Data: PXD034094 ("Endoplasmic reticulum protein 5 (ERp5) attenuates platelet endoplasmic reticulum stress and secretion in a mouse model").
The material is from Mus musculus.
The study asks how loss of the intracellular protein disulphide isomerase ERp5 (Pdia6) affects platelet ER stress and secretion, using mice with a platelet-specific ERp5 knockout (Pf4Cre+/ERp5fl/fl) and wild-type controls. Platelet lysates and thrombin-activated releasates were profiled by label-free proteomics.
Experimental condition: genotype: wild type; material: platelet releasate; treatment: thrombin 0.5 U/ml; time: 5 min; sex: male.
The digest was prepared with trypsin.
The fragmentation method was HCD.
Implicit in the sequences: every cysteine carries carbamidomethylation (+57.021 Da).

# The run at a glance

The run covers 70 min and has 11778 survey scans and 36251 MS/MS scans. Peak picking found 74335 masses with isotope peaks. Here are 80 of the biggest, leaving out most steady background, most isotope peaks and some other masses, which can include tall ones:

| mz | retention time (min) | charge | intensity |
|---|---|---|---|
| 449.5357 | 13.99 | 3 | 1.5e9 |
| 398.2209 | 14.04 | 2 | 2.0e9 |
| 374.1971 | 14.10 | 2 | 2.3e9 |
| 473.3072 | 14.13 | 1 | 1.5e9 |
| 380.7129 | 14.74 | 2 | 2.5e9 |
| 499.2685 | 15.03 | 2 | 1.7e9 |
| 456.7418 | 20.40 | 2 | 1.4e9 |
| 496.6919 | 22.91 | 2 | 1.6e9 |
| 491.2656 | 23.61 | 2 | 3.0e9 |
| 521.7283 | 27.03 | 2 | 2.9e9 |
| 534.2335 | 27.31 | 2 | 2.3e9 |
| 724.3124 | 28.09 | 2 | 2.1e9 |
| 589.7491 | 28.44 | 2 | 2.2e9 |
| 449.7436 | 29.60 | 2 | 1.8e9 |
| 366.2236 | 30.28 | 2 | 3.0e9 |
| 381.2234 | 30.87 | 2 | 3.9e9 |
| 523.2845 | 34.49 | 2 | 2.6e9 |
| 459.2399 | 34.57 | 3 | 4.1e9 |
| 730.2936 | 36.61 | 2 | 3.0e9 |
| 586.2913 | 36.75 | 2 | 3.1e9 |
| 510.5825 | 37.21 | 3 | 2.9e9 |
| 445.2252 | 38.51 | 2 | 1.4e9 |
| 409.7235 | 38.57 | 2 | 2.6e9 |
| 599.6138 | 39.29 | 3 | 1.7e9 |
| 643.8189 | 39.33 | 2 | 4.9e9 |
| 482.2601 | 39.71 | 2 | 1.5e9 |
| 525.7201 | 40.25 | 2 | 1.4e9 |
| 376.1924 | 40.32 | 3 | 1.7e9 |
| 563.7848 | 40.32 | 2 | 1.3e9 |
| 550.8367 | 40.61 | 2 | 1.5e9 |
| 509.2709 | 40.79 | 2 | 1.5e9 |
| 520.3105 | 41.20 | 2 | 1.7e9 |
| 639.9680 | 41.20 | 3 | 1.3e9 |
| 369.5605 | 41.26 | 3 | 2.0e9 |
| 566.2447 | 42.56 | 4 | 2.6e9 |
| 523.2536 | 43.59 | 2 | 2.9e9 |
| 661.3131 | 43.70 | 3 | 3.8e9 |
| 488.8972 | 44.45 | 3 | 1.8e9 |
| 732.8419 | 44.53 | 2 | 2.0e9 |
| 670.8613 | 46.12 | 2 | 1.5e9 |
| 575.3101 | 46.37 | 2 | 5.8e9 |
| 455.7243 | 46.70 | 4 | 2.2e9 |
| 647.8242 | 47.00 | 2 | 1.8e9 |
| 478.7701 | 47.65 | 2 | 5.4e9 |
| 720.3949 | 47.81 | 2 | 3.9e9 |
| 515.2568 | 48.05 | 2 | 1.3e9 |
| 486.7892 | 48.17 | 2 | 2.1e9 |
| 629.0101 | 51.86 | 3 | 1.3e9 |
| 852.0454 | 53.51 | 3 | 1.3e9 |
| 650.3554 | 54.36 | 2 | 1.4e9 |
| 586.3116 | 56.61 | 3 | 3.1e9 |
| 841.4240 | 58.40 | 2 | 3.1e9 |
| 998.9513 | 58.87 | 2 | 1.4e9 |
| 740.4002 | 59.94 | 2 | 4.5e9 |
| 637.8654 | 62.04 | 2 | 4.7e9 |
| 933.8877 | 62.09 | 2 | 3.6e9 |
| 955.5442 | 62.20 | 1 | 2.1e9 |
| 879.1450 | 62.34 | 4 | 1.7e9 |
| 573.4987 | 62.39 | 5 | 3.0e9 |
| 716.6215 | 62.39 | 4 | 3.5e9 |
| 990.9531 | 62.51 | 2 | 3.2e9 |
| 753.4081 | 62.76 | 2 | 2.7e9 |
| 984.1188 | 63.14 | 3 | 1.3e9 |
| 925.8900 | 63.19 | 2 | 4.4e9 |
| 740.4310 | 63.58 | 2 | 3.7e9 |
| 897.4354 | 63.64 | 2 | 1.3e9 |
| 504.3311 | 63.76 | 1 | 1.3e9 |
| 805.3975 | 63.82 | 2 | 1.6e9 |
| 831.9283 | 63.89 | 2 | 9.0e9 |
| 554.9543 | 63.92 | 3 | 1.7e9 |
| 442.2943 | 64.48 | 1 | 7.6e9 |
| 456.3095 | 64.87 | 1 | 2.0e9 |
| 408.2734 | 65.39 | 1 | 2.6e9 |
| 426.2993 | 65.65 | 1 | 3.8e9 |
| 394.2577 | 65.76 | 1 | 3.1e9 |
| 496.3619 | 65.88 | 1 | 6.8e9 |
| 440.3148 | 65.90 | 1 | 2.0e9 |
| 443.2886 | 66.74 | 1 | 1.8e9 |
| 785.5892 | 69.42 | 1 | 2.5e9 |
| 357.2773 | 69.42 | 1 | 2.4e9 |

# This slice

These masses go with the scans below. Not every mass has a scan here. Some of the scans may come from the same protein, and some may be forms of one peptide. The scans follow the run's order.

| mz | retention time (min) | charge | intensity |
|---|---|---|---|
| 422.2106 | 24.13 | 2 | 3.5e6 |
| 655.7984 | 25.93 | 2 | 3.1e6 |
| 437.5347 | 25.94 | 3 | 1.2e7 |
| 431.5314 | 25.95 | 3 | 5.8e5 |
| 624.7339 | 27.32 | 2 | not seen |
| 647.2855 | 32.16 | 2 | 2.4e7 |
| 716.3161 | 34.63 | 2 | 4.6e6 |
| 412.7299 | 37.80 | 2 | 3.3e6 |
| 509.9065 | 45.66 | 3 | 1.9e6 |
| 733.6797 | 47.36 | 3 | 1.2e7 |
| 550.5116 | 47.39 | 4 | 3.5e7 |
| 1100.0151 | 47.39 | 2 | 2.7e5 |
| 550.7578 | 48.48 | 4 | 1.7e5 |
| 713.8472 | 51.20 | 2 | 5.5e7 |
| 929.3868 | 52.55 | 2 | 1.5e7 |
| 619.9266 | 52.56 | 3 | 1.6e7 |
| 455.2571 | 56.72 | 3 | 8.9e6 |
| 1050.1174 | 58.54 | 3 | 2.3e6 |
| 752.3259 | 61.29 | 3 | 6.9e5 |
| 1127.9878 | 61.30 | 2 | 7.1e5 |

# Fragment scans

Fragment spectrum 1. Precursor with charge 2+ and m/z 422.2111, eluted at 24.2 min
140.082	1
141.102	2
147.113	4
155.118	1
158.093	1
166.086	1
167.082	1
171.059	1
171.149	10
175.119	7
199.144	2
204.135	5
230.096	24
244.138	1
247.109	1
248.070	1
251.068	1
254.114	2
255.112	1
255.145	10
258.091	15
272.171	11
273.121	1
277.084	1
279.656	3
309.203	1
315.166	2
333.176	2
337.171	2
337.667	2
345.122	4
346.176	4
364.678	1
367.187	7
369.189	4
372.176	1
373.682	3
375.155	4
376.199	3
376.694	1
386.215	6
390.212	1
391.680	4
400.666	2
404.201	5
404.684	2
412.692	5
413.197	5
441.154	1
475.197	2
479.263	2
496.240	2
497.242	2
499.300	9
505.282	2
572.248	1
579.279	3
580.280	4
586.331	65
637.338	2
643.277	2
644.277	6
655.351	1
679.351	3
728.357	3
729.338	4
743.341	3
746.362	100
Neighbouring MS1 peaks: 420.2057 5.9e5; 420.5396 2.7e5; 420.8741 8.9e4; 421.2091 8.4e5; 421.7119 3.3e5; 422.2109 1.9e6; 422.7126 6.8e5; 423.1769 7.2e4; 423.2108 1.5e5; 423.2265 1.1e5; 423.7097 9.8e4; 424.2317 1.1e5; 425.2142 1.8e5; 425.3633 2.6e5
Interpretation: PCSLNPR
Estimated confidence: almost certain
Alternatives: none
Protein: von Willebrand factor (Vwf, Q8CIZ8)
Ions assigned:
  158.093 y1-NH3+
  175.119 y1+
  230.096 a2+
  248.070 internal CS
  255.145 y2-NH3+
  258.091 b2+
  272.171 y2+
  315.166 internal SLN
  345.122 b3+
  364.678 y6-H2O++
  369.189 y3-NH3+
  373.682 y6++
  386.215 y3+
  475.197 internal CSLN
  499.300 y4+
  572.248 b5+
  586.331 y5+
  728.357 y6-H2O+
  729.338 y6-NH3+
  746.362 y6+

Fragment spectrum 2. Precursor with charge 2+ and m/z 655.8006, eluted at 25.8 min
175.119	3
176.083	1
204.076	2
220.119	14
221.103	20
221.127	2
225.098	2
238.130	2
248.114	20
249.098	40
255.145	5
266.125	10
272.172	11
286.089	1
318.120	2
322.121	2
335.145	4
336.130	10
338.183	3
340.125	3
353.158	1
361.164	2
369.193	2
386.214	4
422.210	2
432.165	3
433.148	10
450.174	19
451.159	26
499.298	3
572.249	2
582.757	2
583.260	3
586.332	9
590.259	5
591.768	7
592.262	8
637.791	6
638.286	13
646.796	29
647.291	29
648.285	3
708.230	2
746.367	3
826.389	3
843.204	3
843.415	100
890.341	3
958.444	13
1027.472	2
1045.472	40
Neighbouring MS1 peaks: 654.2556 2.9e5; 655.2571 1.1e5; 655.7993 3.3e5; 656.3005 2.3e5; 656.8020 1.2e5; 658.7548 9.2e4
Relative to scan 1, this peptide measures about 467.18 Da heavier. Recurring here: scan 1's y1+, y2+, y3+, y4+, y5+ and y6+.
Interpretation: QHSDPCSLNPR
Estimated confidence: almost certain
Alternatives: none
Protein: von Willebrand factor (Vwf, Q8CIZ8)
Ions assigned:
  175.119 y1+
  225.098 internal HS
  238.130 a2+
  248.114 b2-H2O+
  249.098 b2-NH3+
  255.145 y2-NH3+
  266.125 b2+
  272.172 y2+
  335.145 b3-H2O+
  336.130 b3-NH3+
  340.125 internal HSD
  353.158 b3+
  369.193 y3-NH3+
  386.214 y3+
  422.210 y7++
  450.174 b4-H2O+
  451.159 b4-NH3+
  499.298 y4+
  572.249 internal PCSLN
  582.757 y10-H2O++
  583.260 y10-NH3++
  586.332 y5+
  591.768 y10++
  646.796 parent-H2O++
  647.291 parent-NH3++
  746.367 y6+
  826.389 y7-NH3+
  843.415 y7+
  958.444 y8+
  1027.472 y9-H2O+
  1045.472 y9+

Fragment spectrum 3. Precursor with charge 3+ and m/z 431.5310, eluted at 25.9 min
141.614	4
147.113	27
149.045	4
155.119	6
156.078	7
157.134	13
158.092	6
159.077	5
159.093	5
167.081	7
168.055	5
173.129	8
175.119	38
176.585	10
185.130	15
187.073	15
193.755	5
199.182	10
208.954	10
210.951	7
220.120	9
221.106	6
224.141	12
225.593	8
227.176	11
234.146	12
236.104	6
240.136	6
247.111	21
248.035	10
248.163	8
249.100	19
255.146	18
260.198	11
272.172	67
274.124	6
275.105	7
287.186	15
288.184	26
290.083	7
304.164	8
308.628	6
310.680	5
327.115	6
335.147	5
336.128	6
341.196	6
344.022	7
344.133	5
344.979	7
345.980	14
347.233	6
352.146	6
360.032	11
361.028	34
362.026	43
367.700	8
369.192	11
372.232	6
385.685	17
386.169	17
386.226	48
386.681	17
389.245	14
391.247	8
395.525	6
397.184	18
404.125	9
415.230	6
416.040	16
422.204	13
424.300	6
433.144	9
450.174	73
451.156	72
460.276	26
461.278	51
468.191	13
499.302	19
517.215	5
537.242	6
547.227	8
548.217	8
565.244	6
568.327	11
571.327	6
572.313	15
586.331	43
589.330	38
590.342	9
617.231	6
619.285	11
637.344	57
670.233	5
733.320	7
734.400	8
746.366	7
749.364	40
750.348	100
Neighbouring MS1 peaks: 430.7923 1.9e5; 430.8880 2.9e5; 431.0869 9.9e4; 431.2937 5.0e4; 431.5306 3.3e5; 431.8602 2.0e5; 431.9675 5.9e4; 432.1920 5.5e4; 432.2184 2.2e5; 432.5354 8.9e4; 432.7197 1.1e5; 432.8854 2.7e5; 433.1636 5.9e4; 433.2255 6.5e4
Relative to scan 2, the neutral mass is about 18.02 Da lighter. Shared peaks include scan 2's y1+, y2+, y4+, y5+ and y6+.
Interpretation: QHSD[Dehydrated]PCSLNPR
Estimated confidence: about even
Alternatives: QHS[Dehydrated]DPCSLNPR [less likely]
Protein: von Willebrand factor (Vwf, Q8CIZ8)
Ions assigned for the first candidate:
  158.092 y1-NH3+
  175.119 y1+
  225.593 b4++
  249.100 b2-NH3+
  255.146 y2-NH3+
  272.172 y2+
  335.147 b3-H2O+
  336.128 b3-NH3+
  369.192 y3-NH3+
  433.144 b4-NH3+
  450.174 b4+
  499.302 y4+
  547.227 b5+
  568.327 y5-H2O+
  586.331 y5+
  746.366 y6+

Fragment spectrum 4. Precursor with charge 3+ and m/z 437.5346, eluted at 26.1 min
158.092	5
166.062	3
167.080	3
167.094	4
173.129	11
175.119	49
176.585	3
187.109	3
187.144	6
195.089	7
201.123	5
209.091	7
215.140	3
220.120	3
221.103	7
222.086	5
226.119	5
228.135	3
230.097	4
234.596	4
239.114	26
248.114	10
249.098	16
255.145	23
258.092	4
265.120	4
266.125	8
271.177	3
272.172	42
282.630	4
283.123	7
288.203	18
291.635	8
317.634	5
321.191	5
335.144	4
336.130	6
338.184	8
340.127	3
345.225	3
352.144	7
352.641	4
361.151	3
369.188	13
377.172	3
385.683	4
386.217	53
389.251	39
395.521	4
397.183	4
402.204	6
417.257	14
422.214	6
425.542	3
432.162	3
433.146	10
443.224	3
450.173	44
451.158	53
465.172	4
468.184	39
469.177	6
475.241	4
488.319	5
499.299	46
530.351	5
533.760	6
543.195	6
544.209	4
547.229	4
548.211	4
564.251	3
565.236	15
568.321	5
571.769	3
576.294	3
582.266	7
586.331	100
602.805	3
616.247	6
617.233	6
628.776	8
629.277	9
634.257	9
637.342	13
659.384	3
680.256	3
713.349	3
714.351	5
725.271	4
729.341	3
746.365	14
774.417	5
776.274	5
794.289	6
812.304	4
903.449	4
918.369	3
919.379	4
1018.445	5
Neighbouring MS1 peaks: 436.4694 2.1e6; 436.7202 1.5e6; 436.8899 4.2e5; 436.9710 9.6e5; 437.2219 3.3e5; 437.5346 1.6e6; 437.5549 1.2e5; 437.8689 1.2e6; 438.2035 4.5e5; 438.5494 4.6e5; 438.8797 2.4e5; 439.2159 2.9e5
The same neutral mass as scan 2, in a different charge state and at about the same time. Recurring here: that scan's b2+, y1+, y2+, y3+, y4+, y5+, y6+ and y7++.
Interpretation: QHSDPCSLNPR
Estimated confidence: almost certain
Alternatives: none
Protein: von Willebrand factor (Vwf, Q8CIZ8)
Ions assigned:
  158.092 y1-NH3+
  173.129 internal SL-CO
  175.119 y1+
  201.123 internal SL
  228.135 internal LN
  230.097 internal PC-CO
  234.596 b4++
  248.114 b2-H2O+
  249.098 b2-NH3+
  255.145 y2-NH3+
  258.092 internal PC
  266.125 b2+
  272.172 y2+
  283.123 b5++
  335.144 b3-H2O+
  336.130 b3-NH3+
  340.127 internal HSD
  369.188 y3-NH3+
  386.217 y3+
  422.214 y7++
  450.173 b4-H2O+
  451.158 b4-NH3+
  468.184 b4+
  499.299 y4+
  547.229 b5-H2O+
  548.211 b5-NH3+
  565.236 b5+
  568.321 y5-H2O+
  586.331 y5+
  725.271 b6+
  729.341 y6-NH3+
  746.365 y6+
  794.289 b7-H2O+
  812.304 b7+
Likely also present: THVTHHPGSEGDVTLR, charge 4, m/z 436.47; its peaks: b2+ 239.114, y2+ 288.203, b3+ 338.184, y3+ 389.251, y4+ 488.319, b5+ 576.294, b6+ 713.349

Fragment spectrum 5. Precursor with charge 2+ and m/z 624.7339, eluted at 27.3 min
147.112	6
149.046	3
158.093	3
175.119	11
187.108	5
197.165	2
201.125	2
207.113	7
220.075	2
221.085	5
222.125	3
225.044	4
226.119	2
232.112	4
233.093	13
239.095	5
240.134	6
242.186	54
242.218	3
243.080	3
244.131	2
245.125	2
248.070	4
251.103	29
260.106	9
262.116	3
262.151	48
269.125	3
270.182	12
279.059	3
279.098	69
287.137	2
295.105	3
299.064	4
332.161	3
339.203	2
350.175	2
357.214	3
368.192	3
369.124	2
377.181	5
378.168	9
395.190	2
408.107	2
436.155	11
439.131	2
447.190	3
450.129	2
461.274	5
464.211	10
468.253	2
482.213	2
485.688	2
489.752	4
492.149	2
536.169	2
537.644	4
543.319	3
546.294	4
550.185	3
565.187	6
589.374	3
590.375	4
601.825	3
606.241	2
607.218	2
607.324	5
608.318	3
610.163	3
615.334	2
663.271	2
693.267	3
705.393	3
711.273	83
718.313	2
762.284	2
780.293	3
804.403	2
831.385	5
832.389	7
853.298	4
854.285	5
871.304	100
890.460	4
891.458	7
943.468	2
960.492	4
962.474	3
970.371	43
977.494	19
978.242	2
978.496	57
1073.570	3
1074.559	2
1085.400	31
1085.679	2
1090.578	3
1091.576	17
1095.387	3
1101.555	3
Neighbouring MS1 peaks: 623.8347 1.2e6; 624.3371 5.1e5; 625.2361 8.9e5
Interpretation: YDVCSCSDSR
Estimated confidence: almost certain
Alternatives: none
Protein: von Willebrand factor (Vwf, Q8CIZ8)
Ions assigned:
  158.093 y1-NH3+
  175.119 y1+
  220.075 internal CS-CO
  232.112 internal VC-CO
  245.125 y2-NH3+
  248.070 internal CS
  251.103 a2+
  260.106 internal VC
  262.151 y2+
  279.098 b2+
  350.175 a3+
  377.181 y3+
  378.168 b3+
  436.155 y7++
  450.129 internal SCSD
  464.211 y4+
  485.688 y8++
  607.218 b5-H2O+
  693.267 y6-H2O+
  711.273 y6+
  853.298 y7-H2O+
  854.285 b7-H2O+
  871.304 y7+
  970.371 y8+
  1085.400 y9+

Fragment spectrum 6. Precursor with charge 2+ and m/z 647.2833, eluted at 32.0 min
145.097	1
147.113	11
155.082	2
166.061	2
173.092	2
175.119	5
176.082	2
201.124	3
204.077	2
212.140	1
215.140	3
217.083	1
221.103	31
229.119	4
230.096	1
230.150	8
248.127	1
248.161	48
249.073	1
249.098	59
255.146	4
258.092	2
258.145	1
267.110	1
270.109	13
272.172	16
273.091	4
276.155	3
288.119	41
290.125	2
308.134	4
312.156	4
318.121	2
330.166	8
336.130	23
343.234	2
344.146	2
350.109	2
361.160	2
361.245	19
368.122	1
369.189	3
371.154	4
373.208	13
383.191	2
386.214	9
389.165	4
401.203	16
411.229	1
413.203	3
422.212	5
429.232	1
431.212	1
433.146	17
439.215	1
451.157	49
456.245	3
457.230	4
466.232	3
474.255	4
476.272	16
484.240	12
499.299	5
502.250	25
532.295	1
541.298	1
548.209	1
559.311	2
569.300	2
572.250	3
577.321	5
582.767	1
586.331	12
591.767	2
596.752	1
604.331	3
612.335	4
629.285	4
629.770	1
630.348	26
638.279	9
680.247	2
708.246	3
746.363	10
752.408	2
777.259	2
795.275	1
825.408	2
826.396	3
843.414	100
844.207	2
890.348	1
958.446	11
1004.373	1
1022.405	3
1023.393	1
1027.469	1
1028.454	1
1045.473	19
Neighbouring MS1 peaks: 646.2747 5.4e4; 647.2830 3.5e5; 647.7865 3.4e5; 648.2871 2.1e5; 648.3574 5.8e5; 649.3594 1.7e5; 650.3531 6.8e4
Compared with scan 4, the neutral mass is about 17.03 Da lighter. Recurring here: scan 4's y1+, y2+, y3+, y4+, y5+, y6+ and y7++. Shifted by that mass: scan 4's b2+ to 249.098, b4+ to 451.157, b5+ to 548.209, b6+ to 708.246, b7+ to 795.275.
Interpretation: [Gln->pyro-Glu]-QHSDPCSLNPR
Estimated confidence: almost certain
Alternatives: none
Protein: von Willebrand factor (Vwf, Q8CIZ8)
Ions assigned:
  175.119 y1+
  201.124 internal SL
  221.103 a2+
  230.096 internal PC-CO
  249.098 b2+
  255.146 y2-NH3+
  258.092 internal PC
  272.172 y2+
  308.134 a3+
  318.121 b3-H2O+
  336.130 b3+
  369.189 y3-NH3+
  386.214 y3+
  413.203 y7-H2O++
  422.212 y7++
  433.146 b4-H2O+
  451.157 b4+
  499.299 y4+
  548.209 b5+
  569.300 y5-NH3+
  572.250 internal PCSLN
  582.767 y10-H2O++
  586.331 y5+
  591.767 y10++
  638.279 parent-H2O++
  680.247 a6+
  708.246 b6+
  746.363 y6+
  777.259 b7-H2O+
  795.275 b7+
  825.408 y7-H2O+
  826.396 y7-NH3+
  843.414 y7+
  890.348 b8-H2O+
  958.446 y8+
  1022.405 b9+
  1027.469 y9-H2O+
  1028.454 y9-NH3+
  1045.473 y9+

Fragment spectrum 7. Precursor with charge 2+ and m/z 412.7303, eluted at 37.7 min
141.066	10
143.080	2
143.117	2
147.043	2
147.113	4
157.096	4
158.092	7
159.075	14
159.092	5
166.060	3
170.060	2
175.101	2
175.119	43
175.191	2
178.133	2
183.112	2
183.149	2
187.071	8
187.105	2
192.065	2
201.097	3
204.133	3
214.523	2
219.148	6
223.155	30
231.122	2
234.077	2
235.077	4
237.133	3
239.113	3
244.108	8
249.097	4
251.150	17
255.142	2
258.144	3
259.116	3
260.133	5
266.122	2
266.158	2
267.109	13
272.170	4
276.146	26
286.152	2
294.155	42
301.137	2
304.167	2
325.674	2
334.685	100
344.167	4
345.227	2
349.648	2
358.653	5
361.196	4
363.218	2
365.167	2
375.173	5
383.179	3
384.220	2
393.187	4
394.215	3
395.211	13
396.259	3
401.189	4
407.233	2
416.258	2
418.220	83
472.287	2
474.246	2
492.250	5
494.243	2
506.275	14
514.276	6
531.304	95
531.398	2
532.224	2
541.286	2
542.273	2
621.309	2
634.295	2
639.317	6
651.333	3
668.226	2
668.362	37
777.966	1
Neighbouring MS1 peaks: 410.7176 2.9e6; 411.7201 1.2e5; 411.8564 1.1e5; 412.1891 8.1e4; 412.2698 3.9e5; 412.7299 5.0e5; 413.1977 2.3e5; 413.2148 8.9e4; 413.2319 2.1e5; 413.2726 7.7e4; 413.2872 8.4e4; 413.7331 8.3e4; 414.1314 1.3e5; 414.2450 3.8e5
Interpretation: GVHIGWR
Estimated confidence: almost certain
Alternatives: none
Protein: von Willebrand factor (Vwf, Q8CIZ8)
Ions assigned:
  157.096 b2+
  158.092 y1-NH3+
  159.092 Imm-W
  175.119 y1+
  223.155 internal HI-CO
  237.133 internal VH
  244.108 internal GW
  251.150 internal HI
  266.158 y4++
  276.146 b3-H2O+
  294.155 b3+
  325.674 b6++
  334.685 y5++
  361.196 y2+
  384.220 y6++
  401.189 y3-NH3+
  418.220 y3+
  514.276 y4-NH3+
  531.304 y4+
  651.333 y5-NH3+
  668.362 y5+

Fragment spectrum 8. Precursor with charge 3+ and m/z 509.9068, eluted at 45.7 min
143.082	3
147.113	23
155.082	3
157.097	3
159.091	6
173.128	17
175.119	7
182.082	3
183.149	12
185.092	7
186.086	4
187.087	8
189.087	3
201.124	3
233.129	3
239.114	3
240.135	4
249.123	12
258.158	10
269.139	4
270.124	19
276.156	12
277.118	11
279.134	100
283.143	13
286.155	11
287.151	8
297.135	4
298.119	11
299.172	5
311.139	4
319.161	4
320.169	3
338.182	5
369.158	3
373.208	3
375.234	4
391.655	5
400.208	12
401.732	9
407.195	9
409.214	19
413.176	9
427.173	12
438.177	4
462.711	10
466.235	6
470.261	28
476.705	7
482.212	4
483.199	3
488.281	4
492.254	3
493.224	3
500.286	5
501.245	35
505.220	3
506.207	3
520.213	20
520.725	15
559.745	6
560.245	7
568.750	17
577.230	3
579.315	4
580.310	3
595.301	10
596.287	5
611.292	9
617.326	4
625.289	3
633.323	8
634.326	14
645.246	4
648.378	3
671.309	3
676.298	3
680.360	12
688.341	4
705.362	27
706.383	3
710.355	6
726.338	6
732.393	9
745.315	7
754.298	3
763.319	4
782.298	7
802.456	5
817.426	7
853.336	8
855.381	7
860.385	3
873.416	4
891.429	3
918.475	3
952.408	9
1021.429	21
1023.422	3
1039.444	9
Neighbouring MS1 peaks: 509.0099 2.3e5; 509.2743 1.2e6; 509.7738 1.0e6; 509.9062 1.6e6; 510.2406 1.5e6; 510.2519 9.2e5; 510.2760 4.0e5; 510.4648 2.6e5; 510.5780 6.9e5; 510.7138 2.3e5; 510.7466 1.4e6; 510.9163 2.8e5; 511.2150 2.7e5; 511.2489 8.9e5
Interpretation: FEACHHAVSPLPY
Estimated confidence: almost certain
Alternatives: none
Protein: von Willebrand factor (Vwf, Q8CIZ8)
Ions assigned:
  182.082 y1+
  249.123 a2+
  277.118 b2+
  279.134 y2+
  391.655 b6++
  427.173 b7++
  476.705 b8++
  559.745 b10-H2O++
  560.245 b10-H2O++ 13C
  568.750 b10++
  625.289 b11++
  645.246 b5+
  782.298 b6+
  853.336 b7+
  952.408 b8+
  1021.429 b9-H2O+
  1039.444 b9+

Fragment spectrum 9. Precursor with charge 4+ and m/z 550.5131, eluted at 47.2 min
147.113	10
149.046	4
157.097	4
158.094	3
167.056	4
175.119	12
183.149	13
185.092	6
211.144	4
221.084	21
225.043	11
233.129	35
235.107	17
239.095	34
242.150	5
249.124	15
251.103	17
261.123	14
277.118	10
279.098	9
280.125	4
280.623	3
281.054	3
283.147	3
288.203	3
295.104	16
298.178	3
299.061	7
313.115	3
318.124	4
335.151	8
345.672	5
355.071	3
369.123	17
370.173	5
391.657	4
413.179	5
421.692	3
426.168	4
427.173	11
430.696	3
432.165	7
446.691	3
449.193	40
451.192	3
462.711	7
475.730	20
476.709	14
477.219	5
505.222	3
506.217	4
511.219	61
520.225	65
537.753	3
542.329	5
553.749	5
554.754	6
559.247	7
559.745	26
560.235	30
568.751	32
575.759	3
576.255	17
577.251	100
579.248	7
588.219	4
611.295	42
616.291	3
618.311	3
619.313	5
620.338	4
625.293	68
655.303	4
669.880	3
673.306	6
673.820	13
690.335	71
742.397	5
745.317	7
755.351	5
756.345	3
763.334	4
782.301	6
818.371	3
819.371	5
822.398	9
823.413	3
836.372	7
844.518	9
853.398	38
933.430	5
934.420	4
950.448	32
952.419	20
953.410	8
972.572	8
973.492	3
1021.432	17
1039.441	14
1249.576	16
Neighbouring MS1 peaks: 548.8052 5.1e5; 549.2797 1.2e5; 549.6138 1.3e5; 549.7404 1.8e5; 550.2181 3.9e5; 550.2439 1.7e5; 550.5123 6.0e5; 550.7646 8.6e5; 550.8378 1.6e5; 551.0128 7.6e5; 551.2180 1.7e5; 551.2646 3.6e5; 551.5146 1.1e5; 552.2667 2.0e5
Relative to scan 8, the neutral mass is about 671.32 Da heavier. Shared peaks include scan 8's b2+, b6+, b6++, b7++, b8++, b9+, b10++ and b11++. Shifted by that mass: scan 8's y1+ to 853.398 (y6+ here), y2+ to 950.448 (y7+ here).
Interpretation: FEACHHAVSPLPYLQNCR
Estimated confidence: almost certain
Alternatives: none
Protein: von Willebrand factor (Vwf, Q8CIZ8)
Ions assigned:
  157.097 internal SP-CO
  158.094 y1-NH3+
  175.119 y1+
  183.149 internal PL-CO
  185.092 internal SP
  211.144 internal PL
  233.129 internal PY-CO
  242.150 internal LQ
  249.124 a2+
  261.123 internal PY
  277.118 b2+
  298.178 internal SPL
  318.124 y2-NH3+
  335.151 y2+
  345.672 y5++
  391.657 b6++
  427.173 b7++
  432.165 y3-NH3+
  449.193 y3+
  475.730 y7++
  476.709 b8++
  511.219 b9-H2O++
  520.225 b9++
  559.745 b10-H2O++
  568.751 b10++
  577.251 y4+
  616.291 b11-H2O++
  625.293 b11++
  673.306 y5-NH3+
  673.820 b12++
  690.335 y5+
  755.351 b13++
  782.301 b6+
  836.372 y6-NH3+
  853.398 y6+
  933.430 y7-NH3+
  950.448 y7+
  1021.432 b9-H2O+
  1039.441 b9+
  1249.576 b11+

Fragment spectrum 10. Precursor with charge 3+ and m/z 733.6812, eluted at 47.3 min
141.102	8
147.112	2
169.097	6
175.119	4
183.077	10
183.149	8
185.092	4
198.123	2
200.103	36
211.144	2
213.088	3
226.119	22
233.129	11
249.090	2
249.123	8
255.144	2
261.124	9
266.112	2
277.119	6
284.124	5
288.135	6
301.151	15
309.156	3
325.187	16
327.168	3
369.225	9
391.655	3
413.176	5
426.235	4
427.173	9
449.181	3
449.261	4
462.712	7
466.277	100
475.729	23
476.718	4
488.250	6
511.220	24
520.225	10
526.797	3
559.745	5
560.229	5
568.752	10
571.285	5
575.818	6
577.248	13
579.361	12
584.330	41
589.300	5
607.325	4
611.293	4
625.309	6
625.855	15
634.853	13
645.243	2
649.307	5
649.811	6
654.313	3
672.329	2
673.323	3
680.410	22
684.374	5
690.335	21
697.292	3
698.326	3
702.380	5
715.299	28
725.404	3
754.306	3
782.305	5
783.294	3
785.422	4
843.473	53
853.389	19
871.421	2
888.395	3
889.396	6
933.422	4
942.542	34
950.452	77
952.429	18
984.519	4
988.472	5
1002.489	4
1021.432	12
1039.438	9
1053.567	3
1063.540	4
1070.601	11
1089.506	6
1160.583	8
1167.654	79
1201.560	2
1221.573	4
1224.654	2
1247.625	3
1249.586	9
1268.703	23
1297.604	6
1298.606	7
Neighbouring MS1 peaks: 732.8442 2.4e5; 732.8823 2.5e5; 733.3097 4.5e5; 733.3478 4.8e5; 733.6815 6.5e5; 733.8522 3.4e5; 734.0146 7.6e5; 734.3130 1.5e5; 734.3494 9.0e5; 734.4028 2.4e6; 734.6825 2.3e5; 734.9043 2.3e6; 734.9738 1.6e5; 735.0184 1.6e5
The same neutral mass as scan 9, in a different charge state and at about the same time. Recurring here: that scan's b10++, b11+, y1+, y4+, y5+, y6+, y7+ and y7++.
Interpretation: FEACHHAVSPLPYLQNCR
Estimated confidence: almost certain
Alternatives: none
Protein: von Willebrand factor (Vwf, Q8CIZ8)
Ions assigned:
  175.119 y1+
  249.123 a2+
  277.119 b2+
  391.655 b6++
  427.173 b7++
  475.729 y7++
  511.220 b9-H2O++
  520.225 b9++
  559.745 b10-H2O++
  560.229 y4-NH3+
  568.752 b10++
  577.248 y4+
  645.243 b5+
  690.335 y5+
  754.306 a6+
  782.305 b6+
  853.389 y6+
  933.422 y7-NH3+
  950.452 y7+
  1021.432 b9-H2O+
  1039.438 b9+
  1063.540 y8+
  1160.583 y9+
  1247.625 y10+
  1249.586 b11+
Likely also present: AQTPQVYTIPPPR, charge 2, m/z 734.40; its peaks: b2+ 200.103, b3+ 301.151, y3+ 369.225, y4+ 466.277, y5+ 579.361, y6+ 680.410, y7+ 843.473, y8+ 942.542, y9+ 1070.601, y10+ 1167.654, y11+ 1268.703

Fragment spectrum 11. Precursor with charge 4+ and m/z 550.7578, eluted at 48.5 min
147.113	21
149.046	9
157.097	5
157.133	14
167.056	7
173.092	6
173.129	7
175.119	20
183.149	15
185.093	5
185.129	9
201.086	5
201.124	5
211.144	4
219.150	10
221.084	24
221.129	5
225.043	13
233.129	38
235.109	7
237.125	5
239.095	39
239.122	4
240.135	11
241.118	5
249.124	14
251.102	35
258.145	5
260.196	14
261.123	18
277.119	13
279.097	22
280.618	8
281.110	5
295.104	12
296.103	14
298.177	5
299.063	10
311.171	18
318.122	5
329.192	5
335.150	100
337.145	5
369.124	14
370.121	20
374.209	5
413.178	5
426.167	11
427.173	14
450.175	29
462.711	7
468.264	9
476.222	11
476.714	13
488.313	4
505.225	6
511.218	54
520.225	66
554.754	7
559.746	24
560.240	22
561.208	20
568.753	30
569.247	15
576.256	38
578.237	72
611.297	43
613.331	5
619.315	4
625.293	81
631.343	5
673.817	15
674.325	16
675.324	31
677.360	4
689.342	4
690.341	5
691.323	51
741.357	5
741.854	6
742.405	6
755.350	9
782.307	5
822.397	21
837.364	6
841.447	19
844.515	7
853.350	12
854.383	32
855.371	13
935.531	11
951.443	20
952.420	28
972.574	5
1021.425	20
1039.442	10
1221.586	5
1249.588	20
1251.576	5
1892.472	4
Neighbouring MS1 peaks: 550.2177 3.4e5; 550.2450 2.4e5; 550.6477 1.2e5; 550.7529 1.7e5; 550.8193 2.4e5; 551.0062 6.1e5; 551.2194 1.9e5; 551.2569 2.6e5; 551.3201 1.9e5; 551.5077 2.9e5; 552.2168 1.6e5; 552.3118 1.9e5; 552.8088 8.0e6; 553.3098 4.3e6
Against scan 9, the neutral mass is about 0.98 Da heavier. The peaks in common include scan 9's b9++, b10++, b11+, b11++, b12++, b13++, y1+ and y2+. Moved by the same mass: scan 9's y3+ to 450.175, y4+ to 578.237, y5+ to 691.323, y6+ to 854.383, y7+ to 951.443.
Interpretation: FEACHHAVSPLPYLQN[Deamidated]CR
Estimated confidence: almost certain
Alternatives: none
Protein: von Willebrand factor (Vwf, Q8CIZ8)
Ions assigned:
  157.097 internal SP-CO
  173.092 internal EA-CO
  175.119 y1+
  183.149 internal PL-CO
  185.093 internal SP
  201.086 internal EA
  211.144 internal PL
  233.129 internal PY-CO
  240.135 internal AVS-H2O
  249.124 a2+
  258.145 internal AVS
  261.123 internal PY
  277.119 b2+
  281.110 y4-NH3++
  298.177 internal SPL
  318.122 y2-NH3+
  335.150 y2+
  374.209 internal LPY
  427.173 b7++
  450.175 y3+
  476.222 y7++
  476.714 b8++
  511.218 b9-H2O++
  520.225 b9++
  559.746 b10-H2O++
  561.208 y4-NH3+
  568.753 b10++
  578.237 y4+
  625.293 b11++
  673.817 b12++
  674.325 b12++ 13C
  691.323 y5+
  755.350 b13++
  782.307 b6+
  837.364 y6-NH3+
  853.350 b7+
  854.383 y6+
  951.443 y7+
  952.420 b8+
  1021.425 b9-H2O+
  1039.442 b9+
  1221.586 a11+
  1249.588 b11+

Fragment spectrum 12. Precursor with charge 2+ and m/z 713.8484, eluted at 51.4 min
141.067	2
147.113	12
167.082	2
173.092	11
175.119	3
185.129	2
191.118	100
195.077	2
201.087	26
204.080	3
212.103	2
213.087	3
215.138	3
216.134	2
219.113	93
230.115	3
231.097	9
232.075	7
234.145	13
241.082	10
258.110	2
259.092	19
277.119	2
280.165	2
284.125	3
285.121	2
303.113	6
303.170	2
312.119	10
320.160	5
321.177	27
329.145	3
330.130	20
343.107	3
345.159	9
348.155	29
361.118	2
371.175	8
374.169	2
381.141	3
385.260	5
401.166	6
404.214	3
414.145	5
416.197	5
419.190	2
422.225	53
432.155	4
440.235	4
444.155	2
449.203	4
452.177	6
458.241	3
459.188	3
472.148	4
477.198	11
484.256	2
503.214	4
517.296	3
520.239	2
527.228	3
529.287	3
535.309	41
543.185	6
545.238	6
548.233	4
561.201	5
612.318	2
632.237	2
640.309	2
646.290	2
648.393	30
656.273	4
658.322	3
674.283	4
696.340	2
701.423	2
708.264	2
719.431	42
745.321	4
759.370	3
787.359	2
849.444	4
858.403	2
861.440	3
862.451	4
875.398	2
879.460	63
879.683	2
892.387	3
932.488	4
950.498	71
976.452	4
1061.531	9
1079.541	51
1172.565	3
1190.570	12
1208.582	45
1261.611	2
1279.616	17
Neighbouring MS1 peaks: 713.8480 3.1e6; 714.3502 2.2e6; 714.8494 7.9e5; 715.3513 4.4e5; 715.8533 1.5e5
Interpretation: FAEEACALLTSSK
Estimated confidence: almost certain
Alternatives: none
Protein: von Willebrand factor (Vwf, Q8CIZ8)
Ions assigned:
  147.113 y1+
  173.092 internal AE-CO
  185.129 internal AL
  191.118 a2+
  201.087 internal AE
  204.080 internal AC-CO
  215.138 internal LT
  216.134 y2-H2O+
  219.113 b2+
  231.097 internal EE-CO
  232.075 internal AC
  234.145 y2+
  241.082 internal EE-H2O
  259.092 internal EE
  303.113 internal ACA
  303.170 y3-H2O+
  312.119 internal AEE-H2O
  320.160 a3+
  321.177 y3+
  330.130 internal AEE
  343.107 internal EAC-H2O
  345.159 internal CAL
  348.155 b3+
  361.118 internal EAC
  401.166 internal AEEA
  404.214 y4-H2O+
  416.197 internal ACAL
  422.225 y4+
  432.155 internal EACA
  440.235 y8++
  449.203 a4+
  458.241 internal CALL
  459.188 b4-H2O+
  477.198 b4+
  517.296 y5-H2O+
  520.239 a5+
  535.309 y5+
  548.233 b5+
  640.309 y12++
  648.393 y6+
  701.423 y7-H2O+
  708.264 b6+
  719.431 y7+
  879.460 y8+
  892.387 b8+
  932.488 y9-H2O+
  950.498 y9+
  1061.531 y10-H2O+
  1079.541 y10+
  1190.570 y11-H2O+
  1208.582 y11+
  1261.611 y12-H2O+
  1279.616 y12+

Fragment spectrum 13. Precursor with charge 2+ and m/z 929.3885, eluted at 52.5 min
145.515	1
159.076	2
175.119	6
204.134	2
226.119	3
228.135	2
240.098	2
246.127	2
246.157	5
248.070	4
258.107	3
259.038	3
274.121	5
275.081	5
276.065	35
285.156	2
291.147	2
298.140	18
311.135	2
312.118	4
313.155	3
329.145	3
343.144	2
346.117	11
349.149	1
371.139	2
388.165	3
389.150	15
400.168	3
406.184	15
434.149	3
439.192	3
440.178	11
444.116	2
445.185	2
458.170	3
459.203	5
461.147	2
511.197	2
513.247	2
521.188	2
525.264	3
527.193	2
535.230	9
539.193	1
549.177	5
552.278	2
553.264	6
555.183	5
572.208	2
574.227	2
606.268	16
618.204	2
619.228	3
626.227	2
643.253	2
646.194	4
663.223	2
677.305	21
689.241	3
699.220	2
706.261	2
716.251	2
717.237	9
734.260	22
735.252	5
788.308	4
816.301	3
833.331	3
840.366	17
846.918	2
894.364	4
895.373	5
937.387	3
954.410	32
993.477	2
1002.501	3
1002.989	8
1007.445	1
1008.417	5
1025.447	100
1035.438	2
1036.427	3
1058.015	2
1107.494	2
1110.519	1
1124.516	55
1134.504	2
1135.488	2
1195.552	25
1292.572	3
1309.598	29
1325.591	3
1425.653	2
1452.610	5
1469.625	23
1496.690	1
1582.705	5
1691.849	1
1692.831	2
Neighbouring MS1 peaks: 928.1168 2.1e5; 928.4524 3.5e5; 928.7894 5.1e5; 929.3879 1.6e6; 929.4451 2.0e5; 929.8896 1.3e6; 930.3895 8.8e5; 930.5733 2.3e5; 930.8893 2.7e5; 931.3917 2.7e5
Interpretation: DCLCNAVANYAAECAR
Estimated confidence: almost certain
Alternatives: none
Protein: von Willebrand factor (Vwf, Q8CIZ8)
Ions assigned:
  175.119 y1+
  246.127 internal CL-CO
  246.157 y2+
  248.070 a2+
  274.121 internal CL
  275.081 internal CN
  276.065 b2+
  285.156 internal NAV
  346.117 internal CNA
  349.149 internal ANY
  371.139 b3-H2O+
  388.165 internal LCN
  389.150 b3+
  406.184 y3+
  434.149 internal CLC
  445.185 internal CNAV
  459.203 internal LCNA
  521.188 a4+
  535.230 y4+
  549.177 b4+
  606.268 y5+
  646.194 b5-NH3+
  663.223 b5+
  677.305 y6+
  706.261 a6+
  716.251 b6-H2O+
  717.237 b6-NH3+
  734.260 b6+
  816.301 b7-NH3+
  833.331 b7+
  840.366 y7+
  937.387 y8-NH3+
  954.410 y8+
  1007.445 y9-H2O+
  1008.417 y9-NH3+
  1025.447 y9+
  1107.494 y10-NH3+
  1124.516 y10+
  1195.552 y11+
  1292.572 y12-NH3+
  1309.598 y12+
  1469.625 y13+
  1582.705 y14+

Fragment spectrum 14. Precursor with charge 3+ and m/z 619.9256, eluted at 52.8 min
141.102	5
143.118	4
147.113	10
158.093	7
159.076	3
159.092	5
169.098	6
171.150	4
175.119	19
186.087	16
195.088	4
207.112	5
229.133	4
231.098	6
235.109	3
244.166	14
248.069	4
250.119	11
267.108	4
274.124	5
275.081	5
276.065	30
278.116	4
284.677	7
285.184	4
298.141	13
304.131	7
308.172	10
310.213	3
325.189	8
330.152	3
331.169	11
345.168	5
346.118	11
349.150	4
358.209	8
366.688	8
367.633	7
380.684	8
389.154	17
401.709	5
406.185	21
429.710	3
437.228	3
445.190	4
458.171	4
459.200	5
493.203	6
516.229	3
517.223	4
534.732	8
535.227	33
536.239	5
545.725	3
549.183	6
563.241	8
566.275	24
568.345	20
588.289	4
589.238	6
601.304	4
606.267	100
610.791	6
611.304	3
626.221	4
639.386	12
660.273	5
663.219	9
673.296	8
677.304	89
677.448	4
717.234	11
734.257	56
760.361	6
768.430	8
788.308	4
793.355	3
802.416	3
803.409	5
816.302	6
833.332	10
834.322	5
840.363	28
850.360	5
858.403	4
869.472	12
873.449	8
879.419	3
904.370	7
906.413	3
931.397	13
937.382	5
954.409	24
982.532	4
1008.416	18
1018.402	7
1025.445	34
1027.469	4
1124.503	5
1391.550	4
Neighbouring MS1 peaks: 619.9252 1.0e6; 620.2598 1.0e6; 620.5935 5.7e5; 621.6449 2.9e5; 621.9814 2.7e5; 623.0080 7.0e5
Same neutral mass as scan 13, in a different charge state and at about the same time. The peaks in common include scan 13's y3+, y4+, y5+, y6+, y7+, y8+, y9+ and y10+.
Interpretation: DCLCNAVANYAAECAR
Estimated confidence: almost certain
Alternatives: none
Protein: von Willebrand factor (Vwf, Q8CIZ8)
Ions assigned:
  158.093 y1-NH3+
  175.119 y1+
  186.087 internal NA
  207.112 internal YA-CO
  229.133 y2-NH3+
  235.109 internal YA
  248.069 a2+
  274.124 internal CL
  275.081 internal CN
  276.065 b2+
  330.152 y6-H2O++
  346.118 internal CNA
  349.150 internal ANY
  389.154 b3+
  406.185 y3+
  459.200 internal LCNA
  517.223 y4-H2O+
  535.227 y4+
  549.183 b4+
  589.238 y5-NH3+
  606.267 y5+
  660.273 y6-NH3+
  663.219 b5+
  677.304 y6+
  717.234 b6-NH3+
  734.257 b6+
  816.302 b7-NH3+
  833.332 b7+
  840.363 y7+
  904.370 b8+
  937.382 y8-NH3+
  954.409 y8+
  1008.416 y9-NH3+
  1018.402 b9+
  1025.445 y9+
  1124.503 y10+

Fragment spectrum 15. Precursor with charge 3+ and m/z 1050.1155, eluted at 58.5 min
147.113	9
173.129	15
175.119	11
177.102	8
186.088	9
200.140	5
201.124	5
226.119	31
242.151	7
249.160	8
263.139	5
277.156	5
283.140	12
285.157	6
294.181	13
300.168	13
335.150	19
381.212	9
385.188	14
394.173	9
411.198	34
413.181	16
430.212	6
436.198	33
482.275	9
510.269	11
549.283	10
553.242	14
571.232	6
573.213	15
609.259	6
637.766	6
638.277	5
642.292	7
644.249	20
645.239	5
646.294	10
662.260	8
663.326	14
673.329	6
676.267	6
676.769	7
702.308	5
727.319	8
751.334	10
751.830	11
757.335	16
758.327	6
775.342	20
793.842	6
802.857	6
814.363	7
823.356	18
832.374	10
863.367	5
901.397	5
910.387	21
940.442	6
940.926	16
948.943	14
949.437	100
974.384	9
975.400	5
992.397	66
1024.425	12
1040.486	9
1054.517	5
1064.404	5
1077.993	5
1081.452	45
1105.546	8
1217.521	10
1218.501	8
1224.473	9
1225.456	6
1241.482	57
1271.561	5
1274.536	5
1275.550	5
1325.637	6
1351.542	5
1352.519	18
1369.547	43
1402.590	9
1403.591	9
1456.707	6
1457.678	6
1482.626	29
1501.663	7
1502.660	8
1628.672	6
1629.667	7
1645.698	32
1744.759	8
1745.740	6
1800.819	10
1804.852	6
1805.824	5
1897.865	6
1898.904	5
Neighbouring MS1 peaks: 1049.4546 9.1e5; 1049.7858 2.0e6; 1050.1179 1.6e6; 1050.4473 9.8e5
Interpretation: EPGFCALGCPQGQVYLQCGNSCNLTCR with an M+2 precursor
Estimated confidence: almost certain
Alternatives: none
Protein: von Willebrand factor (Vwf, Q8CIZ8)
Ions assigned:
  175.119 y1+
  186.088 internal QG
  226.119 internal PQ
  242.151 internal LQ
  249.160 internal YL-CO
  263.139 internal VY
  277.156 internal YL
  283.140 internal PQG
  285.157 internal GQV
  335.150 y2+
  411.198 internal PQGQ
  413.181 b4-H2O+
  436.198 y3+
  510.269 internal PQGQV
  549.283 y4+
  573.213 b5-H2O+
  644.249 b6-H2O+
  646.294 y5-NH3+
  662.260 b6+
  663.326 y5+
  673.329 internal PQGQVY
  676.267 y11-H2O++
  676.769 y11-NH3++
  757.335 b7-H2O+
  775.342 b7+
  814.363 b8-H2O+
  823.356 y6+
  832.374 b8+
  910.387 y7+
  974.384 b9-H2O+
  992.397 b9+
  1024.425 y8+
  1081.452 y9+
  1217.521 b11+
  1241.482 y10+
  1274.536 b12+
  1275.550 b12+ 13C
  1351.542 y11-H2O+
  1352.519 y11-NH3+
  1369.547 y11+
  1402.590 b13+
  1403.591 b13+ 13C
  1482.626 y12+
  1501.663 b14+
  1502.660 b14+ 13C
  1628.672 y13-NH3+
  1629.667 y13-NH3+ 13C
  1645.698 y13+
  1744.759 y14+

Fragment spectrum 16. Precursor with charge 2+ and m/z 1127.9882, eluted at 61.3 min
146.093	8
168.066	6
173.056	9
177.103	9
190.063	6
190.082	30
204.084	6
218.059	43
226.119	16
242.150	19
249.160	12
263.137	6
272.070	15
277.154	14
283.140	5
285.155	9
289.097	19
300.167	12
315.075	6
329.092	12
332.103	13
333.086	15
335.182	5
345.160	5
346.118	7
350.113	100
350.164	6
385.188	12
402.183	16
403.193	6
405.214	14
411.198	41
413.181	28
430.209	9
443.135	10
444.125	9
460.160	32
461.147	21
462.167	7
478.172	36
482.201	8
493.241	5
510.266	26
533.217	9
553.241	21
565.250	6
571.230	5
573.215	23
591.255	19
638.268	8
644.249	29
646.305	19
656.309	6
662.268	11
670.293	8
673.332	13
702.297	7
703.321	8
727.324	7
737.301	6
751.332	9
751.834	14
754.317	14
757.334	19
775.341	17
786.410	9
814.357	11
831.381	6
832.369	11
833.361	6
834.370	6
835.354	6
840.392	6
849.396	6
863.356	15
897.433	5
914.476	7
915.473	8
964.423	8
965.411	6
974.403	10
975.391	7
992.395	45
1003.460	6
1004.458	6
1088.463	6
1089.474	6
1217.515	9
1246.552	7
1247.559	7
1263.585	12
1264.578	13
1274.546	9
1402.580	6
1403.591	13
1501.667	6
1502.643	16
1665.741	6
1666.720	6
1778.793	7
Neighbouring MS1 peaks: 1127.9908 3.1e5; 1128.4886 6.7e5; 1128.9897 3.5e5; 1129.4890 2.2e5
Interpretation: EPGFCALGCPQGQVYLQCGN
Estimated confidence: almost certain
Alternatives: none
Protein: von Willebrand factor (Vwf, Q8CIZ8)
Ions assigned:
  173.056 y2-NH3+
  190.082 y2+
  242.150 internal ALG
  283.140 internal PQG
  285.155 internal GQV
  332.103 y3-H2O+
  333.086 y3-NH3+
  345.160 internal CAL
  346.118 internal QCG
  350.113 y3+
  402.183 internal LQC
  405.214 internal YLQ
  411.198 internal PQGQ
  413.181 b4-H2O+
  460.160 y4-H2O+
  461.147 y4-NH3+
  478.172 y4+
  510.266 internal PQGQV
  533.217 internal PGFCA
  573.215 b5-H2O+
  591.255 y5+
  644.249 b6-H2O+
  646.305 internal PGFCAL
  662.268 b6+
  673.332 internal PQGQVY
  737.301 y6-NH3+
  754.317 y6+
  757.334 b7-H2O+
  775.341 b7+
  814.357 b8-H2O+
  832.369 b8+
  964.423 y8-NH3+
  974.403 b9-H2O+
  992.395 b9+
  1217.515 b11+
  1246.552 y11-NH3+
  1247.559 y11-NH3+ 13C
  1263.585 y11+
  1264.578 y11+ 13C
  1274.546 b12+
  1402.580 b13+
  1501.667 b14+

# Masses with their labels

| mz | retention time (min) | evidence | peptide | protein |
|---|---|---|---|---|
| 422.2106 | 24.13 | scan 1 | PCSLNPR | Vwf |
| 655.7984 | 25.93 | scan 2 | QHSDPCSLNPR | Vwf |
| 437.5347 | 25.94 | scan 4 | QHSDPCSLNPR | Vwf |
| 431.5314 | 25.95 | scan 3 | QHSD[Dehydrated]PCSLNPR (site uncertain) | Vwf |
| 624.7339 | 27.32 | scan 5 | YDVCSCSDSR | Vwf |
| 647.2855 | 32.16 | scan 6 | [Gln->pyro-Glu]-QHSDPCSLNPR | Vwf |
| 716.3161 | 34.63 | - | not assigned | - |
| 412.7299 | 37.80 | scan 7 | GVHIGWR | Vwf |
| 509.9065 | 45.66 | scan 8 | FEACHHAVSPLPY | Vwf |
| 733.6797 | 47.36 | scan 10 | FEACHHAVSPLPYLQNCR | Vwf |
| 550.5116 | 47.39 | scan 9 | FEACHHAVSPLPYLQNCR | Vwf |
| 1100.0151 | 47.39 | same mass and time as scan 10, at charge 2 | FEACHHAVSPLPYLQNCR | Vwf |
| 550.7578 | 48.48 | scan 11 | FEACHHAVSPLPYLQN[Deamidated]CR | Vwf |
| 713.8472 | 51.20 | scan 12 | FAEEACALLTSSK | Vwf |
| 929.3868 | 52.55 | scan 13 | DCLCNAVANYAAECAR | Vwf |
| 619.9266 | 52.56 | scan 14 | DCLCNAVANYAAECAR | Vwf |
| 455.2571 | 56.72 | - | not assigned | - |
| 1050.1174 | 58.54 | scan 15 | EPGFCALGCPQGQVYLQCGNSCNLTCR with an M+2 precursor | Vwf |
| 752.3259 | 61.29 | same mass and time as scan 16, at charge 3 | EPGFCALGCPQGQVYLQCGN | Vwf |
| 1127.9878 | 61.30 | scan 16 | EPGFCALGCPQGQVYLQCGN | Vwf |

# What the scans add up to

- Scans 1, 2, 3, 4, 5, 6, 7, 8, 9, 10, 11, 12, 13, 14, 15 and 16: 10 peptides of von Willebrand factor (Vwf, Q8CIZ8). These scans cover residues 565-575, 579-635 and 637-670 of its 2813 residues.